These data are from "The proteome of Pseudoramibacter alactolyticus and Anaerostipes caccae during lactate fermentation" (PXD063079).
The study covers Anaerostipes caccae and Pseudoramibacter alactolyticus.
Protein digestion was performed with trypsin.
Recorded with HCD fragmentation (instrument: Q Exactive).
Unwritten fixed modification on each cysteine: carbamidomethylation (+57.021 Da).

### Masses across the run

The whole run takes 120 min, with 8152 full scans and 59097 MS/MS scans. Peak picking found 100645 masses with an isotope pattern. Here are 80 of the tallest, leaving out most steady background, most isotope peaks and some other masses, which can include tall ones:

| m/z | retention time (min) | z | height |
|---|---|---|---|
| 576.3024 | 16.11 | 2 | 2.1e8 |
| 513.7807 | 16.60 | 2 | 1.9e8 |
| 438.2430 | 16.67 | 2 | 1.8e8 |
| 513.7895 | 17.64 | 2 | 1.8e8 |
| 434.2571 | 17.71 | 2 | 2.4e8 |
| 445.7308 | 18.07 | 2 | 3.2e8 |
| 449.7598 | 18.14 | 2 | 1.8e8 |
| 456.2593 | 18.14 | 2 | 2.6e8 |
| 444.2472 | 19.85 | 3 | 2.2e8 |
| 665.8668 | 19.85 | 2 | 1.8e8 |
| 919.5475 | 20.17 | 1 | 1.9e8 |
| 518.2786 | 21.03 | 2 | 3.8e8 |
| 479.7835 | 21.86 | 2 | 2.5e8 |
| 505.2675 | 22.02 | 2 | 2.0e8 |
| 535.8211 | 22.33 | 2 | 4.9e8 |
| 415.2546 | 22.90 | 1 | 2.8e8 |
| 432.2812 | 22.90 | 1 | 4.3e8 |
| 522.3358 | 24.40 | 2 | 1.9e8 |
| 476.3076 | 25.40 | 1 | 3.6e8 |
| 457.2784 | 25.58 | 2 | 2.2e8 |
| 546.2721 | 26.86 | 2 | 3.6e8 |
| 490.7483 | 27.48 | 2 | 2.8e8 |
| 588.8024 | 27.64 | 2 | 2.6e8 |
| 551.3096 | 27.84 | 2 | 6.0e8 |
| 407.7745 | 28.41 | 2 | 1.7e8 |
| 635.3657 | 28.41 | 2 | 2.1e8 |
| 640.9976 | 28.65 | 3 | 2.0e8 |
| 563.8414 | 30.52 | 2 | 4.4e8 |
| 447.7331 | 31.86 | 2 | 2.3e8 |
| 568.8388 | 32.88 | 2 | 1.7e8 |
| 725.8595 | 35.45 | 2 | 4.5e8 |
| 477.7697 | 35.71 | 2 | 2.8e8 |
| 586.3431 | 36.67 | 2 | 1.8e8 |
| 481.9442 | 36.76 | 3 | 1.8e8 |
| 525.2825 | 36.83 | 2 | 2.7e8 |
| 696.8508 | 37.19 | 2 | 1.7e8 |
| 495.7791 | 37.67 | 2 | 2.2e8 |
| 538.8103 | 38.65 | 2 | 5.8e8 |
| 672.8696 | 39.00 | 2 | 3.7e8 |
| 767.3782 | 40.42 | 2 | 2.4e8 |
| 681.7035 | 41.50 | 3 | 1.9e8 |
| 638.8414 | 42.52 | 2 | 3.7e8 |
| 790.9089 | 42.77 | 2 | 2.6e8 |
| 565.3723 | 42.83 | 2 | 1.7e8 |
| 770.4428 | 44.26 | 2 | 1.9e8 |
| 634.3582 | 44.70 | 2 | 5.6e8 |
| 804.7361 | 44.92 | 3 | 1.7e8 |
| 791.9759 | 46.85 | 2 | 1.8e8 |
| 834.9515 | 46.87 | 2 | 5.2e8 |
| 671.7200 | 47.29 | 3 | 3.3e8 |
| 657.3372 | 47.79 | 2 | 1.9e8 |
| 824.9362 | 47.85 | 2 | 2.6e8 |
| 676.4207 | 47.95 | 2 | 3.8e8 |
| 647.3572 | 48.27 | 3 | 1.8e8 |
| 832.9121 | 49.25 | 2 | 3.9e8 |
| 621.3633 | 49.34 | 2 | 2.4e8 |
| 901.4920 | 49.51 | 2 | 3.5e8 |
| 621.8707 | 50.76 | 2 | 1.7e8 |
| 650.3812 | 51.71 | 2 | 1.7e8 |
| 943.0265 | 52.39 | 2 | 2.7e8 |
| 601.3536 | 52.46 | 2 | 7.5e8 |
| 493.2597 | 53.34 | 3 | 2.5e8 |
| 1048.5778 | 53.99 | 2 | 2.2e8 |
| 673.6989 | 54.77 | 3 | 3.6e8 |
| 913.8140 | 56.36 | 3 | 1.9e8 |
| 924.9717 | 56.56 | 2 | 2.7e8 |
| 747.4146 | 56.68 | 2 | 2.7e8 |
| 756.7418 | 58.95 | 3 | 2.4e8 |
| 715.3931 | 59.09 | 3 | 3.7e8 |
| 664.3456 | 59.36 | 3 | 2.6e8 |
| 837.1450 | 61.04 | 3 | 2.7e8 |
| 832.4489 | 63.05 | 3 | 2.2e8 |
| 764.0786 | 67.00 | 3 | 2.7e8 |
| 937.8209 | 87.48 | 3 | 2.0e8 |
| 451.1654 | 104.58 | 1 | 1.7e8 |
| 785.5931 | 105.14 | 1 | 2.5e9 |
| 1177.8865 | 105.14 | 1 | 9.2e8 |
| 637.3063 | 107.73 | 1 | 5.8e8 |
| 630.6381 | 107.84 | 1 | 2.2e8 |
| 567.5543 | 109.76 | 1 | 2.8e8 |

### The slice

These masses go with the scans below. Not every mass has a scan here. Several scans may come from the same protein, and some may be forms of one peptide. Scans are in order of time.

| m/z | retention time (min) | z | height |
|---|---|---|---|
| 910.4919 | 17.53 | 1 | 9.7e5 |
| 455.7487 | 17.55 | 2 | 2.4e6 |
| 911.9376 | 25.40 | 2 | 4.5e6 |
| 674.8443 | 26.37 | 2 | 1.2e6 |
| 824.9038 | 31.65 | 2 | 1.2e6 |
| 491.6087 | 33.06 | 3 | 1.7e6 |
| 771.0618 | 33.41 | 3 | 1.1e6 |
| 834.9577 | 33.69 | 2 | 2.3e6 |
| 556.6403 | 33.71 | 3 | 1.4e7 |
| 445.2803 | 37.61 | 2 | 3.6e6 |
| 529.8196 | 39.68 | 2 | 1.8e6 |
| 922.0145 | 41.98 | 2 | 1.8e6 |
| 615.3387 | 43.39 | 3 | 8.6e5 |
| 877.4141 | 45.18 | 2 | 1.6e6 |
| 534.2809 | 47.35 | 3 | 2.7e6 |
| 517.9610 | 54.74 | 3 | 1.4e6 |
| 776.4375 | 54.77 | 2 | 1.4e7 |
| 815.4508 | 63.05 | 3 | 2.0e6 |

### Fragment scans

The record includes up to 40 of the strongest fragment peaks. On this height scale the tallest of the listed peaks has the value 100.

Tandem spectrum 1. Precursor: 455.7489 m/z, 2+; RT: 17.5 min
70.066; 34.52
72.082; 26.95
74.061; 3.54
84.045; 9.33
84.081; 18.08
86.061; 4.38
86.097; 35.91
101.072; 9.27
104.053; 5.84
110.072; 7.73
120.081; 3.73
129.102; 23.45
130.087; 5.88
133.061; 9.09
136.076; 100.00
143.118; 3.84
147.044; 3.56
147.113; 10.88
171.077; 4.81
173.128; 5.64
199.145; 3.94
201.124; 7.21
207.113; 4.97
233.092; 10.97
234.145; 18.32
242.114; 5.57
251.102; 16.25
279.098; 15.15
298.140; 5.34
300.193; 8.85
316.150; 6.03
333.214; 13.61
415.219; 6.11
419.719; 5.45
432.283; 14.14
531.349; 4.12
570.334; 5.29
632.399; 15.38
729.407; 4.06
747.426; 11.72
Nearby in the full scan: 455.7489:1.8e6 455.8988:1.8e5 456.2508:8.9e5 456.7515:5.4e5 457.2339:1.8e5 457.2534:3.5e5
Matches:
1) YDTVVVSK (99%)
Annotated peaks: 147.113 = y1 +K, 234.145 = y2 +S, 333.214 = y3 +V, 432.283 = y4 +V, 531.349 = y5 +V, 632.399 = y6 +T, 747.426 = y7 +D, 279.098 = b2 +YD, 129.102 = y1-H2O, 130.087 = y1-NH3, 251.102 = a2, 173.128 = int. TV-CO, 199.145 = int. VV, 201.124 = int. TV, 298.140 = int. DTV-H2O, 300.193 = int. TVV, 316.150 = int. DTV, 415.219 = int. DTVV, 72.082 = imm(V), 74.061 = imm(T), 84.081 = imm(K-NH3), 136.076 = imm(Y)

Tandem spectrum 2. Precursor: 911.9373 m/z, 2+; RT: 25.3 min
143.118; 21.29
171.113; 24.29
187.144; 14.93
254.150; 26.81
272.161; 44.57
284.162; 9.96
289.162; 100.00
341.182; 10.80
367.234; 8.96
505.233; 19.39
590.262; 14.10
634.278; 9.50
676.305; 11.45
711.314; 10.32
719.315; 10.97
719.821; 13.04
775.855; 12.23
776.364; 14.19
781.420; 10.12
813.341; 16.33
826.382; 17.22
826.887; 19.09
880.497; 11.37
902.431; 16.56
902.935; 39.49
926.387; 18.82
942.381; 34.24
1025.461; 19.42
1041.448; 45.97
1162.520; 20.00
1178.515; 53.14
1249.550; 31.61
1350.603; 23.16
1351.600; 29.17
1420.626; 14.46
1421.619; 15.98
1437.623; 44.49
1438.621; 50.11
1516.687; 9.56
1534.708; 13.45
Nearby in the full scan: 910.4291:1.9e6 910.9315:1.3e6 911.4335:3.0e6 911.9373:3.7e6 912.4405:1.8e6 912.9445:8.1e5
Matches: no peptide assigned

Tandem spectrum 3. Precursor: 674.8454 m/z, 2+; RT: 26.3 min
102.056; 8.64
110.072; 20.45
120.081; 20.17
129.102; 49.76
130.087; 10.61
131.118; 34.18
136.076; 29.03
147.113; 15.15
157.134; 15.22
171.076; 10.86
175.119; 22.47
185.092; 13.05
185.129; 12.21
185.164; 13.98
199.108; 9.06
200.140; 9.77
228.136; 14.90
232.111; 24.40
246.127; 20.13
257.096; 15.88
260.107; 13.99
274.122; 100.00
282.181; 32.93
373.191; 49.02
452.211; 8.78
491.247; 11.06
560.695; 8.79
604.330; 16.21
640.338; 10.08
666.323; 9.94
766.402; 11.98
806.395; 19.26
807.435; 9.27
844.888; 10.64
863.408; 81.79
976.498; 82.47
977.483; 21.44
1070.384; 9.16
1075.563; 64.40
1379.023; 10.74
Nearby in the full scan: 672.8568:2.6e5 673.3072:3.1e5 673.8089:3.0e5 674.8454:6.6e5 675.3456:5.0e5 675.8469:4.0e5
Matches:
1) ICVIGSDLNTEK (99%)
Annotated peaks: 147.113 = y1 +K, 491.247 = y4 +NTE, 604.330 = y5 +L, 806.395 = y7 +SD, 863.408 = y8 +G, 976.498 = y9 +I, 1075.563 = y10 +V, 274.122 = b2 +IC, 373.191 = b3 +V, 129.102 = y1-H2O, 130.087 = y1-NH3, 246.127 = a2, 200.140 = int. LN-CO, 228.136 = int. LN, 232.111 = int. CV-CO, 260.107 = int. CV, 102.056 = imm(E)

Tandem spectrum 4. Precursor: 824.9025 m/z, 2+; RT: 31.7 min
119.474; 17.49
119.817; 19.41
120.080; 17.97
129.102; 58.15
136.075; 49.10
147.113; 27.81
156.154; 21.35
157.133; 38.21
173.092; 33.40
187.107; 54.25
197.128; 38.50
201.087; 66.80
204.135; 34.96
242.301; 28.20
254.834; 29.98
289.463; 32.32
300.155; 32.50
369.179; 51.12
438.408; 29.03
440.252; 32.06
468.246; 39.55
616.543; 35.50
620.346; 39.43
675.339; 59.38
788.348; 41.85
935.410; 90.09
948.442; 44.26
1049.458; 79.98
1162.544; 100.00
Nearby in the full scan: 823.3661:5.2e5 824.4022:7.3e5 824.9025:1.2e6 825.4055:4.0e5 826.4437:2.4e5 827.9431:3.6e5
Matches:
1) AEVSVLNMEGNEVEK at M+1 (99%)
Annotated peaks: 147.113 = y1 +K, 935.410 = y8, 1049.458 = y9 +N, 1162.544 = y10 +L, 201.087 = b2 +AE, 300.155 = b3 +V, 129.102 = y1-H2O, 369.179 = b4-H2O, 468.246 = b5-H2O, 173.092 = a2, 187.107 = int. VS

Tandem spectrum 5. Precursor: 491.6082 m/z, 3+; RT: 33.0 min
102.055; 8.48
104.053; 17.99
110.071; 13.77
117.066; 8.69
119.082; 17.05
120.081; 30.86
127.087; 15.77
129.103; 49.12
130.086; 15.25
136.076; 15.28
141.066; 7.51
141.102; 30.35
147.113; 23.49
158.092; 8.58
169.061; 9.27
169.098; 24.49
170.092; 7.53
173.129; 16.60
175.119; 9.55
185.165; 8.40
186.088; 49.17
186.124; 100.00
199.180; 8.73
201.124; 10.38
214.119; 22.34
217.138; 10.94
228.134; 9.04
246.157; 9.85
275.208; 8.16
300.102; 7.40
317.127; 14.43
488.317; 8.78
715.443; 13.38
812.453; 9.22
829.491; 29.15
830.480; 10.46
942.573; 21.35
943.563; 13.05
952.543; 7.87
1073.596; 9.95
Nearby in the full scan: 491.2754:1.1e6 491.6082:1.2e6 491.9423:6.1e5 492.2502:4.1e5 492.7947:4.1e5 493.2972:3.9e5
Matches:
1) NVANMLNNLNVKK at M+1 (99%)
Annotated peaks: 147.113 = y1 +K, 275.208 = y2 +K, 488.317 = y4 +NV, 715.443 = y6 +NL, 829.491 = y7 +N, 942.573 = y8 +L, 214.119 = b2 +NV, 129.103 = y1-H2O, 130.086 = y1-NH3, 812.453 = y7-NH3, 186.124 = a2, 317.127 = int. ANM, 104.053 = imm(M)

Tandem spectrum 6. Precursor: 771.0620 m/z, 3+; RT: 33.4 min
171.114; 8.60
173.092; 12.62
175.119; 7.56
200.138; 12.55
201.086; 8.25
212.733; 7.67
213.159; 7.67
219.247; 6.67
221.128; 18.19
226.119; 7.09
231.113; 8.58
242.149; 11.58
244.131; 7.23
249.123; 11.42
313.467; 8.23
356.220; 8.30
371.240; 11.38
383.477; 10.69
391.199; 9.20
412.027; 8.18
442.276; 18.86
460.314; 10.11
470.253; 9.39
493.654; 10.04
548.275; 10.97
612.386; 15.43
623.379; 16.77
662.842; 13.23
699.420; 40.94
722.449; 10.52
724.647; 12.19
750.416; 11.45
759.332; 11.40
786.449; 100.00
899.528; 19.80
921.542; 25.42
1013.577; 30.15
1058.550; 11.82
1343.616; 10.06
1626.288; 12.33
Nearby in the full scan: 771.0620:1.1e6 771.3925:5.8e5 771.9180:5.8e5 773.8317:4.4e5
Matches:
1) GVYAAHCPQSNLNLSSGIAPVR (90%)
Annotated peaks: 175.119 = y1 +R, 371.240 = y3 +PV, 442.276 = y4 +A, 612.386 = y6 +GI, 699.420 = y7 +S, 786.449 = y8 +S, 899.528 = y9 +L, 1013.577 = y10 +N, 391.199 = b4, 759.332 = b7 +AHC, 171.114 = int. GI, 226.119 = int. PQ, 242.149 = int. GIA

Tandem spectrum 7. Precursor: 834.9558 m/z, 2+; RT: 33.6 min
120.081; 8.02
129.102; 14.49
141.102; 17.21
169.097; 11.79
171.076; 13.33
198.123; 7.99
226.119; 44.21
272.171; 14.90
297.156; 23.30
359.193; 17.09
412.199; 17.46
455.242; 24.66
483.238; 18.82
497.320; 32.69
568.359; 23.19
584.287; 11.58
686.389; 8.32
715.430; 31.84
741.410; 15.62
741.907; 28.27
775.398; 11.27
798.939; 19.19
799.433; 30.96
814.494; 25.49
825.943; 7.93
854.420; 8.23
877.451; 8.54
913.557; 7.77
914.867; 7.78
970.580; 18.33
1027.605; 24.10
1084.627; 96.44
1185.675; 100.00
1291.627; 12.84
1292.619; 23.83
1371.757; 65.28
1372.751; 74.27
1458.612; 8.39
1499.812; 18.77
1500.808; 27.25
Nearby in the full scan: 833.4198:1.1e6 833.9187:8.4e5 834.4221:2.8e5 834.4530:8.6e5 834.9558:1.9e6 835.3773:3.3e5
Matches:
1) APQWTGGGVVFAPKPR at M+1 (99%)
Annotated peaks: 272.171 = y2 +PR, 497.320 = y4 +PK, 568.359 = y5 +A, 715.430 = y6 +F, 814.494 = y7 +V, 913.557 = y8 +V, 970.580 = y9 +G, 1027.605 = y10 +G, 1084.627 = y11 +G, 1185.675 = y12 +T, 1371.757 = y13 +W, 686.389 = y13^2, 1499.812 = y14 +Q, 798.939 = y15^2 +P, 169.097 = b2 +AP, 297.156 = b3 +Q, 483.238 = b4 +W, 584.287 = b5 +T, 854.420 = b9, 741.410 = y14-H2O^2, 741.907 = y14-NH3^2, 141.102 = a2, 455.242 = a4, 825.943 = p-NH3^2, 198.123 = int. PQ-CO, 226.119 = int. PQ, 412.199 = int. PQW, 120.081 = imm(F), 799.433 = y15^2 13C, 1372.751 = y13 13C, 1500.808 = y14 13C

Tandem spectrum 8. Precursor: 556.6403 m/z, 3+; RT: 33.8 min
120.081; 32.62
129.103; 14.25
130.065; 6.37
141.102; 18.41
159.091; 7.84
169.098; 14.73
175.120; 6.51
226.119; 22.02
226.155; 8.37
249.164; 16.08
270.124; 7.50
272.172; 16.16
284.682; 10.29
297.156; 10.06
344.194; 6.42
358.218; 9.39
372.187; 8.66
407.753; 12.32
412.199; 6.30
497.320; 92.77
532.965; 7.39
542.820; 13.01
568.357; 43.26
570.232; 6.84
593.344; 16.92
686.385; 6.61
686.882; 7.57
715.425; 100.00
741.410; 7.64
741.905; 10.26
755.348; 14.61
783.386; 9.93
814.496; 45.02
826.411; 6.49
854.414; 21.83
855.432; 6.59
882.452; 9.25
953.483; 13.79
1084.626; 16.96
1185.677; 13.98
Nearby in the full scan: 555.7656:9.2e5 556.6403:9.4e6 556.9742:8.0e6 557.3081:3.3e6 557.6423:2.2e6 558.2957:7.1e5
Matches:
1) APQWTGGGVVFAPKPR (99%)
Annotated peaks: 175.120 = y1 +R, 272.172 = y2 +P, 497.320 = y4 +PK, 249.164 = y4^2, 568.357 = y5 +A, 284.682 = y5^2, 715.425 = y6 +F, 358.218 = y6^2, 814.496 = y7 +V, 407.753 = y7^2, 1084.626 = y11, 542.820 = y11^2, 1185.677 = y12 +T, 593.344 = y12^2, 686.385 = y13^2 +W, 169.098 = b2 +AP, 297.156 = b3 +Q, 755.348 = b8, 854.414 = b9 +V, 953.483 = b10 +V, 741.410 = y14-H2O^2, 741.905 = y14-NH3^2, 141.102 = a2, 226.119 = int. PQ, 226.155 = int. PK, 412.199 = int. PQW, 120.081 = imm(F), 159.091 = imm(W), 686.882 = y13^2 13C

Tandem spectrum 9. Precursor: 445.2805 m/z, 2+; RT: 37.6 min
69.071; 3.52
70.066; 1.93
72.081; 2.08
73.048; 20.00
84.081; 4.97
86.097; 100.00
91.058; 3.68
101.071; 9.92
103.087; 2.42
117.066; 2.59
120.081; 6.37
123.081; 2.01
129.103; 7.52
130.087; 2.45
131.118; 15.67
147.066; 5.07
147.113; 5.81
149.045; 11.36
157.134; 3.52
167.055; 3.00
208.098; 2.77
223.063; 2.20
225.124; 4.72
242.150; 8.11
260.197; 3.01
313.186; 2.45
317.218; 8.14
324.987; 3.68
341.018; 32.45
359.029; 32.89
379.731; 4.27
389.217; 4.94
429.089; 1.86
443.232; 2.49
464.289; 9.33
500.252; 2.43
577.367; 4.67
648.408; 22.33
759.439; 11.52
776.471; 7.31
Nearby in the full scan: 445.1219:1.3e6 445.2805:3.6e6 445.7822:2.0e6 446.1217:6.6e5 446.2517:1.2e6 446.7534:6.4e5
Matches:
1) IQALFGLK (99%)
Annotated peaks: 147.113 = y1 +K, 260.197 = y2 +L, 317.218 = y3 +G, 464.289 = y4 +F, 577.367 = y5 +L, 648.408 = y6 +A, 776.471 = y7 +Q, 242.150 = b2 +IQ, 313.186 = b3 +A, 129.103 = y1-H2O, 130.087 = y1-NH3, 759.439 = y7-NH3, 225.124 = b2-NH3, 389.217 = int. ALFG, 84.081 = imm(K-NH3), 86.097 = imm(L/I), 101.071 = imm(Q), 120.081 = imm(F)

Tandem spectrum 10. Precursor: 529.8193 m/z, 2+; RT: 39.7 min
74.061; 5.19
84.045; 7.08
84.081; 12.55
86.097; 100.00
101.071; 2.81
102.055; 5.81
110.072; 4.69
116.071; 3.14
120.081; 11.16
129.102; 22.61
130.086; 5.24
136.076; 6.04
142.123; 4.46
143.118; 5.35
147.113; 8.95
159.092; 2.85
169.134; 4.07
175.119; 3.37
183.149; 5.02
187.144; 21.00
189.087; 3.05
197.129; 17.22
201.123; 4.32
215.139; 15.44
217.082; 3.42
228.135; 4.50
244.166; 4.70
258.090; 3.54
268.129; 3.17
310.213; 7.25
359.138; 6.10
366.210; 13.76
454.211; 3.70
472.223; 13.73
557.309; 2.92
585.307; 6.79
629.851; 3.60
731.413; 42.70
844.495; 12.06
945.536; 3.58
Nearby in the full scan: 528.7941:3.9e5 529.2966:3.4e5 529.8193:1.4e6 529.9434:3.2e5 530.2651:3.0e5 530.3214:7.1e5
Matches:
1) LTLPCTLIK (99%)
Annotated peaks: 147.113 = y1 +K, 731.413 = y6, 366.210 = y6^2, 844.495 = y7 +L, 945.536 = y8 +T, 215.139 = b2 +LT, 585.307 = b5 +LPC, 129.102 = y1-H2O, 130.086 = y1-NH3, 197.129 = b2-H2O, 310.213 = b3-H2O, 187.144 = a2, 557.309 = a5, 258.090 = int. PC, 359.138 = int. PCT, 472.223 = int. TLPC, 74.061 = imm(T), 84.081 = imm(K-NH3), 86.097 = imm(L/I)

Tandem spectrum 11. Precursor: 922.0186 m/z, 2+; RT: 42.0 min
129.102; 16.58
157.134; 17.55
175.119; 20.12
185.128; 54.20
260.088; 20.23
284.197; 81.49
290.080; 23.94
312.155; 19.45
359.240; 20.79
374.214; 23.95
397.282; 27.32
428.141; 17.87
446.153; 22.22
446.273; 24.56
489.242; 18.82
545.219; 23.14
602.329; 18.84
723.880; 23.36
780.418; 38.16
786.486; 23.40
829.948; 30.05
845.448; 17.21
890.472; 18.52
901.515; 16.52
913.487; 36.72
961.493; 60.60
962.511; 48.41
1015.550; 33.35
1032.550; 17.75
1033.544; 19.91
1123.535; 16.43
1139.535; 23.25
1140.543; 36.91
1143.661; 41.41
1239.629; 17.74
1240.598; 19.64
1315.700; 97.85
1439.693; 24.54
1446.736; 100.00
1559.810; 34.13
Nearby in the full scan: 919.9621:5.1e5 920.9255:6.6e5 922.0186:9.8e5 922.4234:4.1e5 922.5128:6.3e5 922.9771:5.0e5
Matches:
1) ALVIMGDKNDNLILSAR (90%)
Annotated peaks: 175.119 = y1 +R, 446.273 = y4 +LSA, 786.486 = y7 +NLI, 901.515 = y8 +D, 1015.550 = y9 +N, 1143.661 = y10 +K, 1315.700 = y12 +GD, 1446.736 = y13 +M, 723.880 = y13^2, 1559.810 = y14 +I, 780.418 = y14^2, 829.948 = y15^2 +V, 185.128 = b2 +AL, 284.197 = b3 +V, 397.282 = b4 +I, 157.134 = a2, 913.487 = p-NH3^2

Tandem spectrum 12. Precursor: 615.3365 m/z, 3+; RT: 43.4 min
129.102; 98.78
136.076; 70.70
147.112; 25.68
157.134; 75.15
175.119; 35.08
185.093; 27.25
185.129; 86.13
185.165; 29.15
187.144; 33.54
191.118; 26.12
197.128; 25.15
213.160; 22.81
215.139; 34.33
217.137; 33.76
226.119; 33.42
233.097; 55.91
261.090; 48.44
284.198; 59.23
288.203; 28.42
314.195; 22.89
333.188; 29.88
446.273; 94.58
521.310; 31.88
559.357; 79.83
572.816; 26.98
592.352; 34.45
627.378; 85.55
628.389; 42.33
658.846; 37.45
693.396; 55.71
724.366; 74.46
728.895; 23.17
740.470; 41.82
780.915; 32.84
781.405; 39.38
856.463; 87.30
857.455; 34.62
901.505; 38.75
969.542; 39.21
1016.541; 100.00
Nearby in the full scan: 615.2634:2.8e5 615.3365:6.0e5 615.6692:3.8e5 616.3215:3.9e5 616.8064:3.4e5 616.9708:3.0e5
Against scan 11, the neutral mass is about 0.97 Da heavier. Recurring here: scan 11's b2, b3, y1, y4 and y8. Moved by the same mass, divided by the ion's charge: that scan's y13^2 to 724.366, y14^2 to 780.915.
Matches:
1) ALVIMGDKN[+0.9840]DNLILSAR (95%)
Annotated peaks: 175.119 = y1 +R, 333.188 = y3 +SA, 446.273 = y4 +L, 559.357 = y5 +I, 901.505 = y8 +DNL, 1016.541 = y9 +N[+0.9840], 572.816 = y10^2 +K, 658.846 = y12^2 +GD, 724.366 = y13^2 +M, 780.915 = y14^2 +I, 185.129 = b2 +AL, 284.198 = b3 +V, 157.134 = a2, 185.165 = int. LV-CO, 213.160 = int. LV

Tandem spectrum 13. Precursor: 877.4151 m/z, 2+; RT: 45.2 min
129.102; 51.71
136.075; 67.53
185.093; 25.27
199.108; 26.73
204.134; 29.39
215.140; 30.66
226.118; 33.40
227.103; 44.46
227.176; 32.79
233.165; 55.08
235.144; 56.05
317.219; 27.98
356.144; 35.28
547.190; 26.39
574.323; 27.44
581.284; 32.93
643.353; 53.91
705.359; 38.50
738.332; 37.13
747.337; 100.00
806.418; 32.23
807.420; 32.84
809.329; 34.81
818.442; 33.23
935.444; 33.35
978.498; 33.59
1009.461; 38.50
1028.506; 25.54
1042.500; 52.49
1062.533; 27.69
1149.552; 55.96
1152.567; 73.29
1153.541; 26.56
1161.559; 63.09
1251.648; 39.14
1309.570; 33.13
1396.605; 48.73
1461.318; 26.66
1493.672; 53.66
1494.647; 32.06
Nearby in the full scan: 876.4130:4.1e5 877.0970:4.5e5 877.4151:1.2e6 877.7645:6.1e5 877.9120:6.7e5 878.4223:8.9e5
Matches:
1) FLPSCSDELMEQLGK (99%)
Annotated peaks: 204.134 = y2 +GK, 317.219 = y3 +L, 574.323 = y5 +EQ, 705.359 = y6 +M, 818.442 = y7 +L, 1062.533 = y9 +DE, 1149.552 = y10 +S, 1396.605 = y12 +SC, 1493.672 = y13 +P, 747.337 = y13^2, 1309.570 = b11, 129.102 = y1-H2O, 738.332 = y13-H2O^2, 233.165 = a2

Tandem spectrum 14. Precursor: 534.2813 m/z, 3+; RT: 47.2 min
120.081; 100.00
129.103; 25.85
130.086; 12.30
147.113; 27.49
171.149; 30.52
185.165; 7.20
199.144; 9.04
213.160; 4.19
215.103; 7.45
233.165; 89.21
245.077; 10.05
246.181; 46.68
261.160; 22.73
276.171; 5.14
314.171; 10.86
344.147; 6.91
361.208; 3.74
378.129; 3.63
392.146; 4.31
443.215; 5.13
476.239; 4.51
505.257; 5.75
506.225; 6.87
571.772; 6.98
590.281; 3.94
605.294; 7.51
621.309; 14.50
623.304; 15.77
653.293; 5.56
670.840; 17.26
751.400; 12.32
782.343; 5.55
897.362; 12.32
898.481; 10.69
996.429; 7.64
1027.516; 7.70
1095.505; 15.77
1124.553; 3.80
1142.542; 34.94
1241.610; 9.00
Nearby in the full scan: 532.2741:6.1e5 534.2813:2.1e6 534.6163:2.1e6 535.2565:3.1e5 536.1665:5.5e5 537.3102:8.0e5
Matches:
1) FIVVDEFKFDDVK (99%)
Annotated peaks: 147.113 = y1 +K, 246.181 = y2 +V, 361.208 = y3 +D, 476.239 = y4 +D, 623.304 = y5 +F, 751.400 = y6 +K, 898.481 = y7 +F, 1027.516 = y8 +E, 1142.542 = y9 +D, 571.772 = y9^2, 1241.610 = y10 +V, 621.309 = y10^2, 670.840 = y11^2 +V, 261.160 = b2 +FI, 129.103 = y1-H2O, 130.086 = y1-NH3, 605.294 = y5-H2O, 505.257 = y8-H2O^2, 233.165 = a2, 171.149 = int. VV-CO, 185.165 = int. IV-CO, 199.144 = int. VV, 213.160 = int. IV, 215.103 = int. VD, 245.077 = int. DE, 276.171 = int. FK, 314.171 = int. VVD, 344.147 = int. VDE, 378.129 = int. FDD, 392.146 = int. DEF, 443.215 = int. VVDE, 506.225 = int. KFDD, 120.081 = imm(F)

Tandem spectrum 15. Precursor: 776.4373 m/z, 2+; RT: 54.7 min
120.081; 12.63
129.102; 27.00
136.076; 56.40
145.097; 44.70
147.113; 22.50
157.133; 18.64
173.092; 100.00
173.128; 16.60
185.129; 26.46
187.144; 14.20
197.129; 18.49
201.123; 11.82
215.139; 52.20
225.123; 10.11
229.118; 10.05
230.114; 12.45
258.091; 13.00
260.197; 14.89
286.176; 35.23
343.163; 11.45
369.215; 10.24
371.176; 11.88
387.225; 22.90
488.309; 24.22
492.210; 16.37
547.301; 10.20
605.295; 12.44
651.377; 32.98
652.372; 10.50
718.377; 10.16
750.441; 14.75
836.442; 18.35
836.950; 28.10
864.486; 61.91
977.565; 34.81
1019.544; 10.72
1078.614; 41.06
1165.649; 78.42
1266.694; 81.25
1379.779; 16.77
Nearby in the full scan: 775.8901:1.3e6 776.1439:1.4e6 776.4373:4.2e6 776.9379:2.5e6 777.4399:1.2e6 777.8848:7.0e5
Matches:
1) TALTSTINVYDILK (99%)
Annotated peaks: 147.113 = y1 +K, 260.197 = y2 +L, 488.309 = y4 +DI, 651.377 = y5 +Y, 750.441 = y6 +V, 864.486 = y7 +N, 977.565 = y8 +I, 1078.614 = y9 +T, 1165.649 = y10 +S, 1266.694 = y11 +T, 1379.779 = y12 +L, 173.092 = b2 +TA, 286.176 = b3 +L, 387.225 = b4 +T, 129.102 = y1-H2O, 369.215 = b4-H2O, 145.097 = a2, 157.133 = int. AL-CO, 185.129 = int. AL, 187.144 = int. LT-CO, 197.129 = int. LT-H2O, 201.123 = int. DI-CO, 215.139 = int. LT, 229.118 = int. DI, 492.210 = int. NVYD, 136.076 = imm(Y)

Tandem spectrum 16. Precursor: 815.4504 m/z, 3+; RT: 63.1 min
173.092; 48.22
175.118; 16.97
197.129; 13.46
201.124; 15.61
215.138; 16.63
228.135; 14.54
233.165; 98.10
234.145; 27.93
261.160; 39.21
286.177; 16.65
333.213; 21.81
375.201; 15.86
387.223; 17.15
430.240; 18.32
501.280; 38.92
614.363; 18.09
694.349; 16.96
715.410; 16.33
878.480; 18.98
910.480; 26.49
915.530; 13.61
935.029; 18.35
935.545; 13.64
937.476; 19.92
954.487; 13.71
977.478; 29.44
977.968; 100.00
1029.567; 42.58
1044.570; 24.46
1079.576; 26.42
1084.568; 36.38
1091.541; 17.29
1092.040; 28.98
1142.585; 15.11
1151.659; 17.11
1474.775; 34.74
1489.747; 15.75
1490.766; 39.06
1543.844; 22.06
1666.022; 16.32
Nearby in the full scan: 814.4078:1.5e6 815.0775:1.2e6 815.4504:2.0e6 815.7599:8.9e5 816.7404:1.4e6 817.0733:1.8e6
Matches:
1) TALTSTINVYDILKYDTVVVSK at M+1 (90%)
Annotated peaks: 234.145 = y2 +SK, 333.213 = y3 +V, 910.480 = y8, 1151.659 = y10 +LK, 878.480 = y15^2, 935.029 = y16^2 +I, 1079.576 = y19^2 +TST, 173.092 = b2 +TA, 286.177 = b3 +L, 387.223 = b4 +T

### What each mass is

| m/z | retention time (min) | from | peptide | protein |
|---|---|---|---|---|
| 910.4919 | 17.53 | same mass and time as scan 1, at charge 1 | YDTVVVSK | rplD |
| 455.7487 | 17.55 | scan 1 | YDTVVVSK | rplD |
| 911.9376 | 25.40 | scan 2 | unassigned | - |
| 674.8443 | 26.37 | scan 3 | ICVIGSDLNTEK | CobW/P47K family protein (B0M9D0) |
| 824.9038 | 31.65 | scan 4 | AEVSVLNMEGNEVEK at M+1 | rplD |
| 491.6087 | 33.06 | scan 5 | NVANMLNNLNVKK at M+1 | rplD |
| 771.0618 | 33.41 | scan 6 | GVYAAHCPQSNLNLSSGIAPVR | Guanine deaminase (B0MIY7) |
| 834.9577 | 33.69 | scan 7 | APQWTGGGVVFAPKPR at M+1 | rplD |
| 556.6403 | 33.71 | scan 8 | APQWTGGGVVFAPKPR | rplD |
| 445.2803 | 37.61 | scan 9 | IQALFGLK | CobW/P47K family protein (B0M9D0) |
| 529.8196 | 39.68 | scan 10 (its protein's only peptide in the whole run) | LTLPCTLIK | Transcriptional regulator, LacI family (B0MBI3) (rests on one peptide) |
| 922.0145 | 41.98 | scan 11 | ALVIMGDKNDNLILSAR | rplD |
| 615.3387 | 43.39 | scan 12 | ALVIMGDKN[+0.9840]DNLILSAR | rplD |
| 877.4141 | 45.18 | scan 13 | FLPSCSDELMEQLGK | Guanine deaminase (B0MIY7) |
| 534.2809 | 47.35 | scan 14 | FIVVDEFKFDDVK | rplD |
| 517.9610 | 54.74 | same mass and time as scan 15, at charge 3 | TALTSTINVYDILK | rplD |
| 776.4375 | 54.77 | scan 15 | TALTSTINVYDILK | rplD |
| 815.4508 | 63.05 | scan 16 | TALTSTINVYDILKYDTVVVSK at M+1 | rplD |

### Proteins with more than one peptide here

- Scans 1, 4, 5, 7, 8, 11, 12, 14, 15 and 16: 8 peptides of Large ribosomal subunit protein uL4 (rplD, B0MGT8, Anaerostipes caccae). These scans cover residues 2-16, 80-95, 123-135, 138-167 and 174-195 of its 206 residues.
- Scans 3 and 9: 2 peptides of CobW/P47K family protein (ANACAC_00093, B0M9D0, Anaerostipes caccae). These scans cover residues 330-349 of its 349 residues.
- Scans 6 and 13: 2 peptides of Guanine deaminase (ANACAC_03592, B0MIY7, Anaerostipes caccae). These scans cover residues 196-210 and 279-300 of its 425 residues.